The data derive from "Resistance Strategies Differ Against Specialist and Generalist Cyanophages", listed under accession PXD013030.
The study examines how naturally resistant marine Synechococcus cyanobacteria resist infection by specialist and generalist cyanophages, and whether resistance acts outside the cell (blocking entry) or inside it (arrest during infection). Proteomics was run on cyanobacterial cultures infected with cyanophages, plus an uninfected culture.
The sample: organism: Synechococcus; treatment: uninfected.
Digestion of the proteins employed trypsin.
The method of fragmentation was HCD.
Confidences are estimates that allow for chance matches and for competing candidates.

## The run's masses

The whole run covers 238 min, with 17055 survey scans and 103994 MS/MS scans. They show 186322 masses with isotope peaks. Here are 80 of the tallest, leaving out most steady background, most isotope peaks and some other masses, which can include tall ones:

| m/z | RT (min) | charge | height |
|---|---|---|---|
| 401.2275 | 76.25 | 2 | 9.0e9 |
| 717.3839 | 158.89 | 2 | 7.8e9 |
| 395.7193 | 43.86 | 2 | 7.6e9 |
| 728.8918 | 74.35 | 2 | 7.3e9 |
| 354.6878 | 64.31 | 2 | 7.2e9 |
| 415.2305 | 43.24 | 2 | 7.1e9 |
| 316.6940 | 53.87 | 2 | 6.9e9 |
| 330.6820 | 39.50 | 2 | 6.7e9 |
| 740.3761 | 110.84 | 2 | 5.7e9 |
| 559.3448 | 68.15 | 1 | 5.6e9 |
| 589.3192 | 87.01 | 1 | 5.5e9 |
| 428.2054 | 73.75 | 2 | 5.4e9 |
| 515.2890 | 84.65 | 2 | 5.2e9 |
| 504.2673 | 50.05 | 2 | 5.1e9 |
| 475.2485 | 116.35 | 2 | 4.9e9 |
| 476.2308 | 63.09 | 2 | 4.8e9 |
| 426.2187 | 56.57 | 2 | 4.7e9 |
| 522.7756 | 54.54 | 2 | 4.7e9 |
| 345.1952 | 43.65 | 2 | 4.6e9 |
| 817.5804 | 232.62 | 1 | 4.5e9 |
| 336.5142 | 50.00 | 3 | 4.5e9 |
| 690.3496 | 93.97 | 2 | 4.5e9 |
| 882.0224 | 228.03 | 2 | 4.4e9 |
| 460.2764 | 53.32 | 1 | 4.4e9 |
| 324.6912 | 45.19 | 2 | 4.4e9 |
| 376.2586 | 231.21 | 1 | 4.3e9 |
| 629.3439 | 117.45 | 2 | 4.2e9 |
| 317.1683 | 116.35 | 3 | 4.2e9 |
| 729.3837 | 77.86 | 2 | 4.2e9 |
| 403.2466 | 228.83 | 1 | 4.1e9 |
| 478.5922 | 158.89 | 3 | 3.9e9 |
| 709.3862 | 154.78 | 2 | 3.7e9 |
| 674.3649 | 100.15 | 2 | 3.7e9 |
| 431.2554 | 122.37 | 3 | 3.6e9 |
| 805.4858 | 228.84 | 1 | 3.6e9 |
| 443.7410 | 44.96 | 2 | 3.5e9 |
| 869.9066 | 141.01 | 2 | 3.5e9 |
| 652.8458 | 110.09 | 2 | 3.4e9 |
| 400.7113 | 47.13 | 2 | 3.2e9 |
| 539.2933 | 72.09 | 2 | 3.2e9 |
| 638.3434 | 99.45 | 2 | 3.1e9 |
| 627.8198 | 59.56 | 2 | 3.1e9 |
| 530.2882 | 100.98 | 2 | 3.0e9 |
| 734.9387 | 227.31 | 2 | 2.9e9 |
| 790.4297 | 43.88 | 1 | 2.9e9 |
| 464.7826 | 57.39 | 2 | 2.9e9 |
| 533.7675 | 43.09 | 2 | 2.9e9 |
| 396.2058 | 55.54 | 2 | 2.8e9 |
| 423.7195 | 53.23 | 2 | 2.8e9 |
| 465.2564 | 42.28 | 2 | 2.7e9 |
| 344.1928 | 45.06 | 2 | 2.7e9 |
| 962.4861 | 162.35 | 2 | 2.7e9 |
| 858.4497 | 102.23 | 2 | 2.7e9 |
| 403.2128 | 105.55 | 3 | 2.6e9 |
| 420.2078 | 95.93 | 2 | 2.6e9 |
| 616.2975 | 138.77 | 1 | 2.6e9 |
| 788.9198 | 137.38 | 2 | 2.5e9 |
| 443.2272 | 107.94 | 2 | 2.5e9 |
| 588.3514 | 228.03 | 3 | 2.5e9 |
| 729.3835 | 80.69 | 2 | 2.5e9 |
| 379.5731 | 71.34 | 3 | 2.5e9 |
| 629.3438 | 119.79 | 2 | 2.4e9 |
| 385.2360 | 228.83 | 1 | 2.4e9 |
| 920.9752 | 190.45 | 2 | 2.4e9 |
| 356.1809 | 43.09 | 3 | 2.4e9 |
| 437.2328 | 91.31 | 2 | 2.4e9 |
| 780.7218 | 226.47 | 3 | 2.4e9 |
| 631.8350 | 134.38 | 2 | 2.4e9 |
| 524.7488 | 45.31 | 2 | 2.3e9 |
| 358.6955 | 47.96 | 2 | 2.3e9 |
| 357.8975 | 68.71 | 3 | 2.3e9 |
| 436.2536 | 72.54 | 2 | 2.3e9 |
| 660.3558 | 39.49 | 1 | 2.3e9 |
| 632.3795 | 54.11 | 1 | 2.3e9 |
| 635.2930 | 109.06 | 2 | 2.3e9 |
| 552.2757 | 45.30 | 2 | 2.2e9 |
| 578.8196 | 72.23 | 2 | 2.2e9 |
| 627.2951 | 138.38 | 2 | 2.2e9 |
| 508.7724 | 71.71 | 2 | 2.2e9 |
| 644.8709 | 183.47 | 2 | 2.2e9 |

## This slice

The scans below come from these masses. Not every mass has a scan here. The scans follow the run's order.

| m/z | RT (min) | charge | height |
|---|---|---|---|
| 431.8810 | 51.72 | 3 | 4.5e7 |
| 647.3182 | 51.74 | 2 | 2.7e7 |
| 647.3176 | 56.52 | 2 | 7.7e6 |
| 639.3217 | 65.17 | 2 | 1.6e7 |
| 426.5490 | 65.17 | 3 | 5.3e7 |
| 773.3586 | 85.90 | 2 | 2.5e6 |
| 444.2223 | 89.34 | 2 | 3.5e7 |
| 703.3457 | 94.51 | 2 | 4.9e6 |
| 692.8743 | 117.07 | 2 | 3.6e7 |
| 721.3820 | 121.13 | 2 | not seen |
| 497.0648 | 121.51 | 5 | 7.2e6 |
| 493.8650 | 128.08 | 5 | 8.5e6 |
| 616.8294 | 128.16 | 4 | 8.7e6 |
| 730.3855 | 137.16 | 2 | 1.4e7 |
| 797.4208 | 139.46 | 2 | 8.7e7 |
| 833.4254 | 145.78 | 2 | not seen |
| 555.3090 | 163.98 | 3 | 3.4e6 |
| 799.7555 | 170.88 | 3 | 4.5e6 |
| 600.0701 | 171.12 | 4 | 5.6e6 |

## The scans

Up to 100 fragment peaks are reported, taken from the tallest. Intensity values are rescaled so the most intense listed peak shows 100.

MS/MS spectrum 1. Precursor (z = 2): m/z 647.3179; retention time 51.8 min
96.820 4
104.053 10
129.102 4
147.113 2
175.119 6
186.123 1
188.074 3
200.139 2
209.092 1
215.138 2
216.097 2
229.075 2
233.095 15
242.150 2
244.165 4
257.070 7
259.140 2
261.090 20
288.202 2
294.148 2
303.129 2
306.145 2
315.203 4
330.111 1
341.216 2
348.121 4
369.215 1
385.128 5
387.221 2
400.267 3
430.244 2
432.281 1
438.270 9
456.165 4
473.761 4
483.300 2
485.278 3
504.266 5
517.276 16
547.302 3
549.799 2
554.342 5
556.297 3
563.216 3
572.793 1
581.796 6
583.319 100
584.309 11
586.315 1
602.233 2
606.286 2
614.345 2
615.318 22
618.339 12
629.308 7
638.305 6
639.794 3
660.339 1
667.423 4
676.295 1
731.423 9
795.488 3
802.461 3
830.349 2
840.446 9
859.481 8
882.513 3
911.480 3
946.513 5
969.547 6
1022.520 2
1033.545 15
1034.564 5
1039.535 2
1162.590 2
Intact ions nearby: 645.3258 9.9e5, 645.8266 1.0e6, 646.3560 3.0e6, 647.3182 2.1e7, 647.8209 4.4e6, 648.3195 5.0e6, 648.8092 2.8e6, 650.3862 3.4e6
Match: MESSGAIAM(ox)RPK
Confidence: very strong, 99%
What each peak is: Imm-M (104.05) | y1-H2O (129.10) | y1 (147.11) | int SGA (216.10) | a2 (233.10) | int GAI (242.15) | y2 (244.17) | b2 (261.09) | int SSGA (303.13) | b3-H2O (330.11) | b3 (348.12) | y3 (400.27) | y8^2+ (430.24) | y9^2+ (473.76) | y4-CH4SO (483.30) | y10-CH4SO^2+ (485.28) | y10^2+ (517.28) | y4 (547.30) | y11-CH4SO^2+ (549.80) | y5-CH4SO (554.34) | b6 (563.22) | y11-H2O^2+ (572.79) | y11^2+ (581.80) | p-CH4SO^2+ (615.32) | y5 (618.34) | y6-CH4SO (667.42) | b7 (676.30) | y6 (731.42) | y8-CH4SO (795.49) | y7 (802.46) | y8 (859.48) | y9-CH4SO (882.51) | y9 (946.51) | y10-CH4SO (969.55) | y10 (1033.55) | y11 (1162.59)

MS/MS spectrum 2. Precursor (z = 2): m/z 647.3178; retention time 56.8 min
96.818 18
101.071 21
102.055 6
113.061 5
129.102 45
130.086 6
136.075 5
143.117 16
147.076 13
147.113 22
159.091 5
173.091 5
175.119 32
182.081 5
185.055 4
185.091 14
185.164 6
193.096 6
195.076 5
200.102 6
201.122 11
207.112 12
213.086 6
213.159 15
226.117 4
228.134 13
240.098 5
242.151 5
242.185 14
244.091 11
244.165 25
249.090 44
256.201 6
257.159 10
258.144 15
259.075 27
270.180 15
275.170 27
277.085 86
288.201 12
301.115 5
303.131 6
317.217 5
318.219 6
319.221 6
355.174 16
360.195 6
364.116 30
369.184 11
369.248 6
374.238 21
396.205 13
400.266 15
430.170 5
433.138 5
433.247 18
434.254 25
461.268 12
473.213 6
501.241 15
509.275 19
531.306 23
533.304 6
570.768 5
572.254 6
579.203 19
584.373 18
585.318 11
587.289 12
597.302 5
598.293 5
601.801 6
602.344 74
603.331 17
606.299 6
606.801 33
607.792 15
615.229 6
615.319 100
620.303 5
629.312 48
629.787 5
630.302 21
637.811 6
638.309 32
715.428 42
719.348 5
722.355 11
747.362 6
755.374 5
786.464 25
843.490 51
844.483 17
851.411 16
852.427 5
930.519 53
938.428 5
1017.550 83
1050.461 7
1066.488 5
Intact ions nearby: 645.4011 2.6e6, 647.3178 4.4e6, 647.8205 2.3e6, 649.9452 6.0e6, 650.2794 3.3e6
Same precursor as scan 1, but 5 min later. A modification may sit on another residue here, which would move the fragments between the two sites. Recurring here: scan 1's y1, y2 and y3.
Match: M(ox)ESSGAIAMRPK
Confidence: very strong, 99%
What each peak is: Imm-E (102.06) | y1-H2O (129.10) | y1-NH3 (130.09) | y1 (147.11) | b2-CH4SO (213.09) | int GAI (242.15) | y2 (244.17) | a2 (249.09) | b2-H2O (259.08) | b2 (277.09) | int SSGA (303.13) | b3 (364.12) | y3 (400.27) | b4-H2O (433.14) | y10^2+ (509.28) | y4 (531.31) | b6 (579.20) | y5-NH3 (585.32) | y5 (602.34) | p-CH4SO^2+ (615.32) | p-H2O^2+ (638.31) | y6 (715.43) | y7 (786.46) | y8 (843.49) | y9 (930.52) | y10 (1017.55) | b10 (1050.46)

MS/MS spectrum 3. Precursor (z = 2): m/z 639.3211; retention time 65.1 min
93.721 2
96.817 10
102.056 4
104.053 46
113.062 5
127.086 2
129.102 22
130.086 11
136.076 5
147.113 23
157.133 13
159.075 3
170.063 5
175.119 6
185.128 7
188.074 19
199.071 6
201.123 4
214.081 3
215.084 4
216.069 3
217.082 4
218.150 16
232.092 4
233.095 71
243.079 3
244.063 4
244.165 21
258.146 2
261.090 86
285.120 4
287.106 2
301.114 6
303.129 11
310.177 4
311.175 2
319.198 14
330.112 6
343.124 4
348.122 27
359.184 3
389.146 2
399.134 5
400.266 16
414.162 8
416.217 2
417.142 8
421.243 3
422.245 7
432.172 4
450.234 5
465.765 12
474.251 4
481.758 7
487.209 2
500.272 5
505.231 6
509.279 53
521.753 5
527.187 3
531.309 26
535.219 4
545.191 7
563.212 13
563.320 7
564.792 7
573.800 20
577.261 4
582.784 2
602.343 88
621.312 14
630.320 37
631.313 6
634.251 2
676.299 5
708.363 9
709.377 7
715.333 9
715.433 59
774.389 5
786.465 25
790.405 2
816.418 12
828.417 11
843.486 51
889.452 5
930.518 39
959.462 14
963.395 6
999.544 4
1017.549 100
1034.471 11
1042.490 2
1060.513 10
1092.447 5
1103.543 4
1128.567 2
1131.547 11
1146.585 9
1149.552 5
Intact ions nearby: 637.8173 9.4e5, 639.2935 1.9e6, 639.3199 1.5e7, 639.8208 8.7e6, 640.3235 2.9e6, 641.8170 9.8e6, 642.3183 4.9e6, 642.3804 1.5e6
Against scan 2, this peptide measures about 15.99 Da lighter. Shared peaks include scan 2's y4, y5, y6, y7, y8, y9, y10 and y10^2+. Shifted by that mass: scan 2's b2 to 261.09, b3 to 348.12, b6 to 563.21, b10 to 1034.47.
Match: MESSGAIAMRPK
Confidence: very strong, 99%
What each peak is: Imm-E (102.06) | Imm-M (104.05) | y1-H2O (129.10) | y1-NH3 (130.09) | y1 (147.11) | int AI-CO (157.13) | int AI (185.13) | int ES-H2O (199.07) | int SSG-H2O (214.08) | int ES (217.08) | int SSG (232.09) | a2 (233.10) | b2-H2O (243.08) | y2 (244.17) | b2 (261.09) | int SSGA (303.13) | b3-H2O (330.11) | b3 (348.12) | int AMR (359.18) | y3 (400.27) | b4-H2O (417.14) | y8^2+ (422.25) | y9^2+ (465.77) | y10-H2O^2+ (500.27) | y10^2+ (509.28) | y4 (531.31) | a6 (535.22) | b6 (563.21) | y11-H2O^2+ (564.79) | y11^2+ (573.80) | y5 (602.34) | p-H2O^2+ (630.32) | b7 (676.30) | y6 (715.43) | y7 (786.47) | y8 (843.49) | y9 (930.52) | y10-H2O (999.54) | y10 (1017.55) | b10 (1034.47) | y11 (1146.59)
Further peaks fit a co-eluting peptide: LSDRQDLMTAK [z=2] - b2 (201.12) | y2 (218.15) | y3 (319.20) | y4 (450.23) | y5 (563.32) | b6 (715.33) | b7 (828.42) | b8 (959.46) | b9 (1060.51) | b10 (1131.55)

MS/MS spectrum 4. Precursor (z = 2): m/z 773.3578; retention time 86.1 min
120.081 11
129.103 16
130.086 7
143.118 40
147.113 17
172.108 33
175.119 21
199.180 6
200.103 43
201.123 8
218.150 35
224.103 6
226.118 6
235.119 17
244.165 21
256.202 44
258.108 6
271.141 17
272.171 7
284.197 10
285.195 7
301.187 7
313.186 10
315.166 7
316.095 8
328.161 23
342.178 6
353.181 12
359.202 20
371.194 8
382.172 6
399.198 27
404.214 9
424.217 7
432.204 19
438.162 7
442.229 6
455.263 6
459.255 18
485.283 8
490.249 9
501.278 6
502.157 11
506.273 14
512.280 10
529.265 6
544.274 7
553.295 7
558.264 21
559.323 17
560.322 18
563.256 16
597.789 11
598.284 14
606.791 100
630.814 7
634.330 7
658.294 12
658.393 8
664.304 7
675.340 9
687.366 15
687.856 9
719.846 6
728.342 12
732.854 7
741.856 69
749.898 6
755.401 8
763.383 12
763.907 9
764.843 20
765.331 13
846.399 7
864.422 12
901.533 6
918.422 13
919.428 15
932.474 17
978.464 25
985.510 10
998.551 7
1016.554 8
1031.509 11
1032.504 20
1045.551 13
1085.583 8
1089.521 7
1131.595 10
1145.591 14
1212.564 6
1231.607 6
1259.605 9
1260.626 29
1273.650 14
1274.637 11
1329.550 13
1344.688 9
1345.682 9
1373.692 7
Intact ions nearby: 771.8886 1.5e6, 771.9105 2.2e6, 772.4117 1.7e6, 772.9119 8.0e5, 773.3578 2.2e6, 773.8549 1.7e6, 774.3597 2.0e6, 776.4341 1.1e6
Match: FADPHNTEQPFSR
Confidence: very strong, 98%
What each peak is: Imm-F (120.08) | y1 (175.12) | y4 (506.27) | y9^2+ (558.26) | y10-H2O^2+ (597.79) | y10^2+ (606.79) | y5 (634.33) | y11^2+ (664.30) | p-NH3^2+ (764.84) | b7-H2O (765.33) | y7 (864.42) | y8 (978.46) | y10 (1212.56)

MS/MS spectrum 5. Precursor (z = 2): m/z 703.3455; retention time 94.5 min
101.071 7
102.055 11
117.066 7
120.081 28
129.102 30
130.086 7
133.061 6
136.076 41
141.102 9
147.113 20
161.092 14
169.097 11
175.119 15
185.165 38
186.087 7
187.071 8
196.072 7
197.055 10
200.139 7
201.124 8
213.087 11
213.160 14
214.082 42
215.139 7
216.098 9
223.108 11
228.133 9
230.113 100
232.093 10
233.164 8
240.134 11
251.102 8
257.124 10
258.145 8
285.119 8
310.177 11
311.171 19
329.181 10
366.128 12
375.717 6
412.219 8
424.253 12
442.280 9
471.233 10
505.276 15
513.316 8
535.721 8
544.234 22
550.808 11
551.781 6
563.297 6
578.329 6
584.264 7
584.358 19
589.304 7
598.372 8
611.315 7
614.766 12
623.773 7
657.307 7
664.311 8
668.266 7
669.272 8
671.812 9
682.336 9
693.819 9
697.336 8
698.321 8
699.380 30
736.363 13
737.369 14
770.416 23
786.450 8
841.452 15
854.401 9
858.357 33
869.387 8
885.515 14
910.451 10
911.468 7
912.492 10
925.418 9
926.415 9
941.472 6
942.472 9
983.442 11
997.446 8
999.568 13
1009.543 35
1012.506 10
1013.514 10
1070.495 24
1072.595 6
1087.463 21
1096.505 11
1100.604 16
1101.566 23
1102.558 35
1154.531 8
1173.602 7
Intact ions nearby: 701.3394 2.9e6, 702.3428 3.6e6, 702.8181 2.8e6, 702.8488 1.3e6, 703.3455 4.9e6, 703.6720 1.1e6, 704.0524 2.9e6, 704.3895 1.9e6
Match: ARQDWPDQVYK
Confidence: strong, 90%
What each peak is: Imm-Q (101.07) | y1-H2O (129.10) | y1-NH3 (130.09) | Imm-Y (136.08) | y1 (147.11) | y2 (310.18) | b4 (471.23) | b5 (657.31) | b7 (869.39) | b8 (997.45) | b9 (1096.51)

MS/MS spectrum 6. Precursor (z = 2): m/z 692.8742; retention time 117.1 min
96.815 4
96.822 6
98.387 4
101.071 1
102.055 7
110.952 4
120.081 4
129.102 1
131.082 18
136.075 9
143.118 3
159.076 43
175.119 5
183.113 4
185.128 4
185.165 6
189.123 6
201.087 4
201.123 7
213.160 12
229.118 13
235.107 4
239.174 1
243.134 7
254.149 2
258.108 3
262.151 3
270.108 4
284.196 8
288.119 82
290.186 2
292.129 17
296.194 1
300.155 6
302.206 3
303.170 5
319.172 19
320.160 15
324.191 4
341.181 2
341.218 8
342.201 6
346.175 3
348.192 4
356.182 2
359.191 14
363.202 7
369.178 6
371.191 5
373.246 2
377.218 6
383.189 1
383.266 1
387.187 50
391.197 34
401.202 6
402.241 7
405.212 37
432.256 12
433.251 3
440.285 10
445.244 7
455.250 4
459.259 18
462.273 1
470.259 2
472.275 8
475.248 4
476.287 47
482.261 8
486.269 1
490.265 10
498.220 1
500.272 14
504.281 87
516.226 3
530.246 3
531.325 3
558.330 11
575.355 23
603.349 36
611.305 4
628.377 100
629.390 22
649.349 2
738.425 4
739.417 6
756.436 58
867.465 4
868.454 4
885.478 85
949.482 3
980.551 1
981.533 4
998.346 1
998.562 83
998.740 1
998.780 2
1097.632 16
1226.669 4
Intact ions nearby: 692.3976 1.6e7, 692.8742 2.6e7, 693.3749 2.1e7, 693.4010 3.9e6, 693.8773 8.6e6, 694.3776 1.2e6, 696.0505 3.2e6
Match: SAEVLEQPVLGSR
Confidence: very strong, 99%
What each peak is: Imm-Q (101.07) | Imm-E (102.06) | a2 (131.08) | b2 (159.08) | y1 (175.12) | int VL-CO (185.17) | int AE (201.09) | int EV-CO (201.12) | int VL (213.16) | int EV (229.12) | int LE (243.13) | int EQ (258.11) | y2 (262.15) | b3-H2O (270.11) | b3 (288.12) | int AEV (300.16) | y3 (319.17) | int EVL-H2O (324.19) | int EVL (342.20) | a4 (359.19) | b4-H2O (369.18) | int LEQ (371.19) | b4 (387.19) | y4 (432.26) | int VLEQ (470.26) | a5 (472.28) | b5-H2O (482.26) | b5 (500.27) | y5 (531.33) | b6-H2O (611.31) | y6 (628.38) | y7-H2O (738.43) | y7 (756.44) | y8-H2O (867.47) | y8-NH3 (868.45) | y8 (885.48) | y9-H2O (980.55) | y9-NH3 (981.53) | y9 (998.56) | y10 (1097.63) | y11 (1226.67)

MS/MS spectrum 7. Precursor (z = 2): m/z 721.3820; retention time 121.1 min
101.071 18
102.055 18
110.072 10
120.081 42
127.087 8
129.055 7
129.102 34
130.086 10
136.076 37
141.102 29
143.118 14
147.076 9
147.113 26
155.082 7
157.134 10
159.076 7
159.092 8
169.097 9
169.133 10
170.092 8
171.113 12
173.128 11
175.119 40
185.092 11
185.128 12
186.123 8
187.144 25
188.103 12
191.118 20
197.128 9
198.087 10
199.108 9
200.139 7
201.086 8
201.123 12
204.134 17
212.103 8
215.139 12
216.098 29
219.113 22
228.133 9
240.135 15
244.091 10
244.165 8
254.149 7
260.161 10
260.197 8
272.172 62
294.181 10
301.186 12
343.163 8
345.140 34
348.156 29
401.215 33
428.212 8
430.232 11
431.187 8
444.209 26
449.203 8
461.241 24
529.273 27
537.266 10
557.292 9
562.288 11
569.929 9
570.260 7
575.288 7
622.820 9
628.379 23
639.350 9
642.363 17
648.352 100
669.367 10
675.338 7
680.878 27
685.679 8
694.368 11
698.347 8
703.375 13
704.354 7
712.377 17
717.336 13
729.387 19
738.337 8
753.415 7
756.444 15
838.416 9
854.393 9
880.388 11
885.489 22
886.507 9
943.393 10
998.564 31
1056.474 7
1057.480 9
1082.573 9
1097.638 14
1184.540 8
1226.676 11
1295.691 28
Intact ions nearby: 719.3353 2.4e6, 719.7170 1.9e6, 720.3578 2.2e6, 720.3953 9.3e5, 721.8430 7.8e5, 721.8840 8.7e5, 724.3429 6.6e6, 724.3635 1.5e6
Relative to scan 6, this peptide measures about 57.02 Da heavier. Recurring here: that scan's y1, y6, y7, y8, y9, y10 and y11. Shifted by that mass: scan 6's b2 to 216.10, b3 to 345.14, b4 to 444.21, b5 to 557.29.
Match: (cam)-SAEVLEQPVLGSR
Confidence: moderate, 70%
Lower-ranked matches: other (very weak, 30%)
What each peak is: Imm-Q (101.07) | Imm-E (102.06) | y1 (175.12) | a2 (188.10) | b2-H2O (198.09) | b2 (216.10) | b3 (345.14) | b4 (444.21) | b5 (557.29) | y6 (628.38) | p-H2O^2+ (712.38) | y7 (756.44) | y8 (885.49) | y9 (998.56) | y10 (1097.64) | y11 (1226.68)

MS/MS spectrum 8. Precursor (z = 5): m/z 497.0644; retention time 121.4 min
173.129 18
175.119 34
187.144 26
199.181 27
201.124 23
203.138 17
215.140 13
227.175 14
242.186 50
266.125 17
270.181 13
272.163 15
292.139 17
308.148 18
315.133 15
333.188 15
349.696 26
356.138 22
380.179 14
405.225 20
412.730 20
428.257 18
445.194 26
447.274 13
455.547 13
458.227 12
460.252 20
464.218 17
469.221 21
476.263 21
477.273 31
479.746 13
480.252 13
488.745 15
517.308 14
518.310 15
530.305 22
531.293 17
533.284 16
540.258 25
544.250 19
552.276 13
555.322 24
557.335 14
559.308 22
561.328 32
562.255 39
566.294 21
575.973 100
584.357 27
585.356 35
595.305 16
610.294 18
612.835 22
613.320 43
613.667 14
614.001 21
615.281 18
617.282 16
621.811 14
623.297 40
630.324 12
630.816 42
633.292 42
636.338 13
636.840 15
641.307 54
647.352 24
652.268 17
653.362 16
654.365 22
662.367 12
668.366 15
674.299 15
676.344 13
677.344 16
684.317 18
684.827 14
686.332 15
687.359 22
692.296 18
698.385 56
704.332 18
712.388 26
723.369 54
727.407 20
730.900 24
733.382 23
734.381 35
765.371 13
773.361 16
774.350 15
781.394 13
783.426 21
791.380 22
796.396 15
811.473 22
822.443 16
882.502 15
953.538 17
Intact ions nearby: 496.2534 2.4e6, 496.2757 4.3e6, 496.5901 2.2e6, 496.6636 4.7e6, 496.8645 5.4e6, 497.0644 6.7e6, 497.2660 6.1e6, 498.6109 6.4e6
Match: M(ox)AHLATIGAHHVN(deam)GVAALHSDLVK as its M+2 isotope
Confidence: strong, 90%
What each peak is: int GAH (266.13) | y5-H2O^2+ (272.16) | b3-CH4SO (292.14) | y6^2+ (349.70) | b3 (356.14) | b4-CH4SO (405.23) | b4 (469.22) | b5-CH4SO (476.26) | y9^2+ (477.27) | y15^3+ (533.28) | b5 (540.26) | y11^2+ (555.32) | y5 (561.33) | y17^3+ (575.97) | y12^2+ (612.84) | y18^3+ (613.67) | y18^3+ iso1 (614.00) | b6-H2O (623.30) | b6 (641.31) | y19^3+ (647.35) | y13-H2O^2+ (653.36) | y13^2+ (662.37) | y6 (698.39) | y14^2+ (730.90) | y7 (811.47) | y8 (882.50) | y9 (953.54)

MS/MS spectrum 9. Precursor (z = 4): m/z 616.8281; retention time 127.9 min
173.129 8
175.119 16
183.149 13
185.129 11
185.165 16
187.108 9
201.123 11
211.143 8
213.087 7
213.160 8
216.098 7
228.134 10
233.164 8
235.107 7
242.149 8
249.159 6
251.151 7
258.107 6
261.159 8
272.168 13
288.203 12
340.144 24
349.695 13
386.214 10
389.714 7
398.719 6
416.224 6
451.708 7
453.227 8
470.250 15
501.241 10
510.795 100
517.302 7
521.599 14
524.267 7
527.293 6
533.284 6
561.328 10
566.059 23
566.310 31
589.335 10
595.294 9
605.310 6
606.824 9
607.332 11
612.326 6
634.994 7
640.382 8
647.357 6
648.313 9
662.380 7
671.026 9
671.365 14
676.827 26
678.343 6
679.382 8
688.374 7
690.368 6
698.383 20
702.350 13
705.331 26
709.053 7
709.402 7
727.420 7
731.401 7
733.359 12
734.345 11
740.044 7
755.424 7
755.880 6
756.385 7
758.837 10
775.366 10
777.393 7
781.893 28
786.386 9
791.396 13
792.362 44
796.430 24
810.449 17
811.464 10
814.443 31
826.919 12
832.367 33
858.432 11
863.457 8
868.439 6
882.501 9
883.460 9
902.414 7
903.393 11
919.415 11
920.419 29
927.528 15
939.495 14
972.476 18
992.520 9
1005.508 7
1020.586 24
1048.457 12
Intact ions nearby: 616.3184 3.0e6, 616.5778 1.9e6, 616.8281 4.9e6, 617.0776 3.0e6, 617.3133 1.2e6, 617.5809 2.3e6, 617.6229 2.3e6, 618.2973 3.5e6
Match: MAHLATIGAHHVN(deam)GVAALHSDLVK as its M+1 isotope
Confidence: strong, 85%
Lower-ranked matches: other (very weak, 15%)
What each peak is: b3 (340.14) | y6^2+ (349.70) | b4 (453.23) | b5 (524.27) | y15^3+ (533.28) | y5 (561.33) | y22^4+ (566.06) | y22^4+ iso1 (566.31) | p-NH3^4+ (612.33) | b19^3+ (634.99) | y19^3+ (647.36) | y20^3+ (671.03) | y20^3+ iso1 (671.37) | y6 (698.38) | b21^3+ (702.35) | b22^3+ (740.04) | b15^2+ (755.88) | b15^2+ iso1 (756.39) | b8-H2O (777.39) | b16^2+ (791.40) | y7 (811.46) | b17^2+ (826.92) | y17^2+ (863.46) | y8 (882.50) | b18^2+ (883.46)

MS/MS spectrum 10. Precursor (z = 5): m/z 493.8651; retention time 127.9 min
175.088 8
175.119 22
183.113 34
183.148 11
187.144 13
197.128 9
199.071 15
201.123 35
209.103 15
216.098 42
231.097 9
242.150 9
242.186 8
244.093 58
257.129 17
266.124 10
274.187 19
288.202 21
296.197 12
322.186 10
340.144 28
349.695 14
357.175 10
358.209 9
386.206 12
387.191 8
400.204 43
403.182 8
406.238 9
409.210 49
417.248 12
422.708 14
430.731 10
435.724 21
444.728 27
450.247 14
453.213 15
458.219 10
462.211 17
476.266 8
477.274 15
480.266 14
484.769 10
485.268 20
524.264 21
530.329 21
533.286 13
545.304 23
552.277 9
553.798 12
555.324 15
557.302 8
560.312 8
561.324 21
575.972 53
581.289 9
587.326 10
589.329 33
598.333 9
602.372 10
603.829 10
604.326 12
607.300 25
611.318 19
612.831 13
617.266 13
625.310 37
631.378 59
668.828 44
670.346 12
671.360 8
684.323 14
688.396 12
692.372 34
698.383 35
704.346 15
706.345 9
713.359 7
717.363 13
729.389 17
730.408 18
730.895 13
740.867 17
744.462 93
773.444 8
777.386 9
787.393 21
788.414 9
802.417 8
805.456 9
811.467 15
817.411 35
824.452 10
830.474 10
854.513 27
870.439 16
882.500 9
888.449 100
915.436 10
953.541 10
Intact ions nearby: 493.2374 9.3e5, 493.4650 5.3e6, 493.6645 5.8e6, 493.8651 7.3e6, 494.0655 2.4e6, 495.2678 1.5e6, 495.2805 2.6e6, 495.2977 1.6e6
Match: MAHLATIGAHHVN(deam)GVAALHSDLVK as its M+2 isotope
Confidence: strong, 90%
What each peak is: a2 (175.09) | int IGA (242.15) | int GAH (266.12) | int AHL (322.19) | b3 (340.14) | y6^2+ (349.70) | int GAHH (403.18) | y7^2+ (406.24) | y9^2+ (477.27) | b5 (524.26) | y15^3+ (533.29) | y11^2+ (555.32) | y5 (561.32) | y17^3+ (575.97) | y12-H2O^2+ (603.83) | y12-H2O^2+ iso1 (604.33) | b6-H2O (607.30) | b12-H2O^2+ (611.32) | y12^2+ (612.83) | b6 (625.31) | b13-H2O^2+ (668.83) | y6 (698.38) | b14^2+ (706.35) | y14^2+ (730.90) | y7 (811.47) | y8 (882.50) | y9 (953.54)

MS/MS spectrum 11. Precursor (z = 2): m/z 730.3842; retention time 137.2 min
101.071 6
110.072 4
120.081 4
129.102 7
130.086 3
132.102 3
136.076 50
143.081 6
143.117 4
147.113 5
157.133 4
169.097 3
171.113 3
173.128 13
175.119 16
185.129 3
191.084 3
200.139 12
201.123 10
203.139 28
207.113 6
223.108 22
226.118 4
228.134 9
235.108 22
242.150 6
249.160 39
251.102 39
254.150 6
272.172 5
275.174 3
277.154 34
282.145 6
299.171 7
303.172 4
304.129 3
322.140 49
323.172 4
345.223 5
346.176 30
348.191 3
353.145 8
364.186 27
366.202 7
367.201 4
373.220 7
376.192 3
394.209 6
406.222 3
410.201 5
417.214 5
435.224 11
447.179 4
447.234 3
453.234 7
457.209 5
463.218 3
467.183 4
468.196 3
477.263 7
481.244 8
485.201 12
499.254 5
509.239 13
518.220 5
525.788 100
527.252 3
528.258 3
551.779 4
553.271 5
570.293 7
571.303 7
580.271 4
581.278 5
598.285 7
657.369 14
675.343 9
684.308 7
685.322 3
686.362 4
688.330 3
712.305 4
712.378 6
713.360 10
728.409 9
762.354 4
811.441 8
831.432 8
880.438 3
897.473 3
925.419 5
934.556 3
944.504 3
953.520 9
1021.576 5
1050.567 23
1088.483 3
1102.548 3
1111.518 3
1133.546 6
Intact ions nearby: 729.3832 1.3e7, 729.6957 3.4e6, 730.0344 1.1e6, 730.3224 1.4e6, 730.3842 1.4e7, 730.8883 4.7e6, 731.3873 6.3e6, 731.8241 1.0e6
Match: (pyro)-QGLQPPQAPALGSGR
Confidence: strong, 95%
What each peak is: Imm-Q (101.07) | y1 (175.12) | int ALG (242.15) | a3 (254.15) | b3 (282.15) | int GLQ (299.17) | int QPP (323.17) | y4 (376.19) | int PPQA (394.21) | b4 (410.20) | y10^2+ (477.26) | y11^2+ (525.79) | y7 (657.37) | y8 (728.41) | y10 (953.52) | y11 (1050.57)

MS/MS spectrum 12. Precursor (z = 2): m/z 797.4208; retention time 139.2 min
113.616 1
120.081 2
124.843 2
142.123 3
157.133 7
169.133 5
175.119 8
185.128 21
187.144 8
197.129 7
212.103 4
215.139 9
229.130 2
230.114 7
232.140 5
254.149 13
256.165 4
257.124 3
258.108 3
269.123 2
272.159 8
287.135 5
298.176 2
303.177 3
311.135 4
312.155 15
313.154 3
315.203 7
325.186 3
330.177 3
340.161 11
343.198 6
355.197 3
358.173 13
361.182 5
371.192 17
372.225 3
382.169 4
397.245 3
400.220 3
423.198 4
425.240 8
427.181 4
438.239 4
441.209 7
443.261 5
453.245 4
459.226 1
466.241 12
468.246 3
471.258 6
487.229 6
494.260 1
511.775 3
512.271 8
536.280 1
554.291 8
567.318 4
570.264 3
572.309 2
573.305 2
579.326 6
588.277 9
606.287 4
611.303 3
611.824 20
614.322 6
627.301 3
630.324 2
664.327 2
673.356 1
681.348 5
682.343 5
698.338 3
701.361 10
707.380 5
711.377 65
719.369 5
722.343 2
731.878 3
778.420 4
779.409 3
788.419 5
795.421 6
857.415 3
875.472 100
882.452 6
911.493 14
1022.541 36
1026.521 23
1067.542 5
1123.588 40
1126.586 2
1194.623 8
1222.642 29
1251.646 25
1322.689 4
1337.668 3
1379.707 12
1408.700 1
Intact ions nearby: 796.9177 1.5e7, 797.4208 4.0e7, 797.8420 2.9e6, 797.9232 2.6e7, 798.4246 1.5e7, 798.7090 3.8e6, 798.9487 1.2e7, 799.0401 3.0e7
Match: ITGAGATFPAQIYQR
Confidence: very strong, 99%
What each peak is: Imm-F (120.08) | y1 (175.12) | a2 (187.14) | b2-H2O (197.13) | int TGA-H2O (212.10) | b2 (215.14) | int TGA (230.11) | b3-H2O (254.15) | int GAGA (257.12) | b3 (272.16) | int TGAG (287.14) | y2 (303.18) | a4 (315.20) | b4-H2O (325.19) | b4 (343.20) | a5 (372.23) | b5 (400.22) | y7^2+ (438.24) | a6 (443.26) | b6-H2O (453.25) | y3 (466.24) | b6 (471.26) | y8^2+ (511.78) | b7-H2O (554.29) | b7 (572.31) | int PAQIY (573.31) | y4 (579.33) | y13-H2O^2+ (681.35) | b8-H2O (701.36) | y5 (707.38) | b8 (719.37) | y14-H2O^2+ (731.88) | y6 (778.42) | p-H2O^2+ (788.42) | y7 (875.47) | y8 (1022.54) | y9 (1123.59) | y10 (1194.62) | y11 (1251.65) | y12 (1322.69) | y13 (1379.71)

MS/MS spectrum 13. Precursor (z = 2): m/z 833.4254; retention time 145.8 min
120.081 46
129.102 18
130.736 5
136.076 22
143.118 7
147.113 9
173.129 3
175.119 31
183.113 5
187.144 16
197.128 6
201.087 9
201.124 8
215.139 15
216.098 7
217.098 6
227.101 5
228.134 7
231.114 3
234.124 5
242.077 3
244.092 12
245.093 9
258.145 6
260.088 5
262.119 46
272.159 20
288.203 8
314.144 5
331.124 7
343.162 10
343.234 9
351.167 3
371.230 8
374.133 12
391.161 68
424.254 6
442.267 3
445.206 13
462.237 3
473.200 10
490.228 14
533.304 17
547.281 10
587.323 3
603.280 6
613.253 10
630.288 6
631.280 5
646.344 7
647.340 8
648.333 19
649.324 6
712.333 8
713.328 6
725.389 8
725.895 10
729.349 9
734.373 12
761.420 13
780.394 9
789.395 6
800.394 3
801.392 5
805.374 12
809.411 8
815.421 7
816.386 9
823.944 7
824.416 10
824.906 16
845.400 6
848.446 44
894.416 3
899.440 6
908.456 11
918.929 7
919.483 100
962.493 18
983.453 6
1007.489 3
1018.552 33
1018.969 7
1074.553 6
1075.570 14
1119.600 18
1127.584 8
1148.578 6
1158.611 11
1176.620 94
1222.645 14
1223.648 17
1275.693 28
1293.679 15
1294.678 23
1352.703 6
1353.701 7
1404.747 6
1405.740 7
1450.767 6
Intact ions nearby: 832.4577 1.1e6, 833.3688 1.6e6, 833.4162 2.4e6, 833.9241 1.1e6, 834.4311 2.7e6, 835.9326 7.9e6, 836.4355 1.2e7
Match: FNEVGTVASIDTSGIR
Confidence: very strong, 99%
What each peak is: Imm-F (120.08) | int TV-CO (173.13) | y1 (175.12) | int TV-H2O (183.11) | int TV (201.12) | int NE-CO (216.10) | a2 (234.12) | int NE (244.09) | b2-NH3 (245.09) | int VGT (258.15) | b2 (262.12) | int TVA (272.16) | y2 (288.20) | int NEV (343.16) | int VASI (371.23) | b3-NH3 (374.13) | b3 (391.16) | a4 (462.24) | b4-NH3 (473.20) | b4 (490.23) | y5 (533.30) | b6-H2O (630.29) | y6 (648.33) | y7 (761.42) | b8-H2O (800.39) | p-H2O^2+ (824.42) | p-NH3^2+ (824.91) | y8 (848.45) | y9 (919.48) | y10 (1018.55) | y11 (1119.60) | y12-H2O (1158.61) | y12 (1176.62) | y13 (1275.69)

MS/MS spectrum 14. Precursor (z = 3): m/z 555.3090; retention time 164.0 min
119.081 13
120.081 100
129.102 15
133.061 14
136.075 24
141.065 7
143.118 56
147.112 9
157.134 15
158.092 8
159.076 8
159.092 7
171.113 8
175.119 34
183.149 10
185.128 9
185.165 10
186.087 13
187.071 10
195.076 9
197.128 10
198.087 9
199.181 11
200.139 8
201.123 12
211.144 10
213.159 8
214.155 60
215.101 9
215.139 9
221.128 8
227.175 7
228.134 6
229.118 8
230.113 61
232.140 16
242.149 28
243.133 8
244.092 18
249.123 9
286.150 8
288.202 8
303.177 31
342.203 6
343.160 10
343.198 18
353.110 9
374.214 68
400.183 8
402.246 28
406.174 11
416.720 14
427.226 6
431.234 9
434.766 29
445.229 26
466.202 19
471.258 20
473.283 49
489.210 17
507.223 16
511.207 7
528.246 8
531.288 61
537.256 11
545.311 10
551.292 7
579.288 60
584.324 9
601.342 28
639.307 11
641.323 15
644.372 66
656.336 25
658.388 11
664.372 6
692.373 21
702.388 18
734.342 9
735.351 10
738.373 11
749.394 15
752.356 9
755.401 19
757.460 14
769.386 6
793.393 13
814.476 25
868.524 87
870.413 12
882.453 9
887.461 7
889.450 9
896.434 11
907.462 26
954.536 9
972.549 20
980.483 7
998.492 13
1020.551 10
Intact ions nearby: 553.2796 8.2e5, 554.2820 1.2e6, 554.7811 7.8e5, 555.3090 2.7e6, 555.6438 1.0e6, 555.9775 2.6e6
Match: HNVDLIGTGLLEVQR
Confidence: very strong, 99%
What each peak is: y1-NH3 (158.09) | y1 (175.12) | y2-NH3 (286.15) | y2 (303.18) | int DLI (342.20) | y3 (402.25) | b8-H2O^2+ (416.72) | b9-H2O^2+ (445.23) | b4 (466.20) | y4 (531.29) | a5 (551.29) | b5 (579.29) | y5 (644.37) | b6 (692.37) | b7 (749.39) | y6 (757.46) | y7 (814.48) | b9-H2O (889.45) | b9 (907.46) | y9-H2O (954.54) | y9 (972.55) | b10 (1020.55)

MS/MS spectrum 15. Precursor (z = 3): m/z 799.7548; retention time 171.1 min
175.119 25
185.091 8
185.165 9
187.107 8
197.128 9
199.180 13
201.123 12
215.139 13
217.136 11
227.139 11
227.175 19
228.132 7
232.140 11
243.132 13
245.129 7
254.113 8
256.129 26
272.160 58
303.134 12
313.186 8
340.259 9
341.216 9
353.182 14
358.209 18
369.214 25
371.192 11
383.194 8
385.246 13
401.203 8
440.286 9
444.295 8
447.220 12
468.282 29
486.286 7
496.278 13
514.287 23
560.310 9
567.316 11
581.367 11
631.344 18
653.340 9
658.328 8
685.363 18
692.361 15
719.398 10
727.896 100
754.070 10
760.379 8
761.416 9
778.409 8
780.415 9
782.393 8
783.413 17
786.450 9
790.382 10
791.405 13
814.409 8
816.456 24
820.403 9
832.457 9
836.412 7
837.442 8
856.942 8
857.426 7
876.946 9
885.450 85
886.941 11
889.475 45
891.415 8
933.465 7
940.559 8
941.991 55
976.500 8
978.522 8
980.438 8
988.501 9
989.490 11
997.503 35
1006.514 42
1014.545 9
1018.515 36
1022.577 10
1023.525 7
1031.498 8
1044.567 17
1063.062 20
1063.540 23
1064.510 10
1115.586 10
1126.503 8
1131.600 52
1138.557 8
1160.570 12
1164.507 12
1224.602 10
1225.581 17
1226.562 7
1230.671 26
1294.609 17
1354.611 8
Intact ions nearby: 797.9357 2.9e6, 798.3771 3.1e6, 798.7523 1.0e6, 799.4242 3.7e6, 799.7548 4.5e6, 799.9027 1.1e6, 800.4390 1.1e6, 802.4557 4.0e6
Match: SALLELGEEPPHTHVLNDLVGR as its M+1 isotope
Confidence: very strong, 99%
What each peak is: y1 (175.12) | y2 (232.14) | b3 (272.16) | b4 (385.25) | y4 (444.30) | b5-H2O (496.28) | b5 (514.29) | y13^2+ (727.90) | y14-H2O^2+ (783.41) | y7 (786.45) | y15^2+ (856.94) | y16-NH3^2+ (876.95) | y16^2+ (885.45) | y17^2+ (941.99) | y18-H2O^2+ (997.50) | y18^2+ (1006.51) | y9 (1022.58) | y19^2+ (1063.06)

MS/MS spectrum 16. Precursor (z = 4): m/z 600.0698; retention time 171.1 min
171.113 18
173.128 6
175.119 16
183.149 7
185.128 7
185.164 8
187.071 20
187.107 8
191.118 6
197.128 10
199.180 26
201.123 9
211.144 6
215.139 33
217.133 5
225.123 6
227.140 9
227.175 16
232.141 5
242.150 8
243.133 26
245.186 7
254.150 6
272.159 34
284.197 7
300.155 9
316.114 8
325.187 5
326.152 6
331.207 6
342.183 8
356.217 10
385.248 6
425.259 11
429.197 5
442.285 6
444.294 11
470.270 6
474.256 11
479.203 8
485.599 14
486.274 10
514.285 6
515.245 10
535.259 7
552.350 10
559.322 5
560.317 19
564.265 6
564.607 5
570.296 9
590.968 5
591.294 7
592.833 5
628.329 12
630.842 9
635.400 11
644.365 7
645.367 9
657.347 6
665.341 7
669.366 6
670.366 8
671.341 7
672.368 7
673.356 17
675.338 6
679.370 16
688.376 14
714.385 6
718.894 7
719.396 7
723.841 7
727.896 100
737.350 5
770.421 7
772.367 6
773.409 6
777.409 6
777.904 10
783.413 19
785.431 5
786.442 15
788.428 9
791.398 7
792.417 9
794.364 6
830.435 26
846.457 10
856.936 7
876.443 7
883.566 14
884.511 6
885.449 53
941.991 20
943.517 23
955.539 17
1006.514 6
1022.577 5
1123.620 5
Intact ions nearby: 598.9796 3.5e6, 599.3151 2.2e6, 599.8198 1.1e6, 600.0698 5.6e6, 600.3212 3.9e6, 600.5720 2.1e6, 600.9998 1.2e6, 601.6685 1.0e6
Match: SALLELGEEPPHTHVLNDLVGR as its M+1 isotope
Confidence: very strong, 99%
What each peak is: y1 (175.12) | y2 (232.14) | b3-H2O (254.15) | b3 (272.16) | int ELG (300.16) | int GEE (316.11) | y3 (331.21) | int LLE (356.22) | b4 (385.25) | int ELGE (429.20) | y4 (444.29) | y13^3+ (485.60) | b5 (514.29) | y5 (559.32) | y17^3+ (628.33) | y11^2+ (630.84) | y12-H2O^2+ (670.37) | y18^3+ (671.34) | y6 (673.36) | y12^2+ (679.37) | y13-H2O^2+ (718.89) | y13-H2O^2+ iso1 (719.40) | y13^2+ (727.90) | y21^3+ (770.42) | y14-H2O^2+ (783.41) | y7 (786.44) | y14^2+ (792.42) | y15^2+ (856.94) | y16-H2O^2+ (876.44) | y16^2+ (885.45) | y17^2+ (941.99) | y18^2+ (1006.51) | y9 (1022.58) | y10 (1123.62)

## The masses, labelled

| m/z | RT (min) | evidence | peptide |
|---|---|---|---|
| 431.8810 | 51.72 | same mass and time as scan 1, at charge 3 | MESSGAIAM(ox)RPK |
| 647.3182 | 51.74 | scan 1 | MESSGAIAM(ox)RPK |
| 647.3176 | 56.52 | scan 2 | M(ox)ESSGAIAMRPK |
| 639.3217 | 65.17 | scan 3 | MESSGAIAMRPK |
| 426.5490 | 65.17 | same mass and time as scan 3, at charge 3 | MESSGAIAMRPK |
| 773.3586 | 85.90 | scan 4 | FADPHNTEQPFSR |
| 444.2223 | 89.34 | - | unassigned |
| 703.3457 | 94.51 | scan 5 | ARQDWPDQVYK |
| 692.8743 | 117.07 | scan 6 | SAEVLEQPVLGSR |
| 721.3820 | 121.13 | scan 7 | (cam)-SAEVLEQPVLGSR (uncertain) |
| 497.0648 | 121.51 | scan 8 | M(ox)AHLATIGAHHVN(deam)GVAALHSDLVK as its M+2 isotope |
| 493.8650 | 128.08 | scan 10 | MAHLATIGAHHVN(deam)GVAALHSDLVK as its M+2 isotope |
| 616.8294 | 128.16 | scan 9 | MAHLATIGAHHVN(deam)GVAALHSDLVK as its M+1 isotope |
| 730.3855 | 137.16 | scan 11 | (pyro)-QGLQPPQAPALGSGR |
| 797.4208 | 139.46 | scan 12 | ITGAGATFPAQIYQR |
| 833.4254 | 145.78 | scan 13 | FNEVGTVASIDTSGIR |
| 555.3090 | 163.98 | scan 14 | HNVDLIGTGLLEVQR |
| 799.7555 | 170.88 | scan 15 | SALLELGEEPPHTHVLNDLVGR as its M+1 isotope |
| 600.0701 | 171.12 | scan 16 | SALLELGEEPPHTHVLNDLVGR as its M+1 isotope |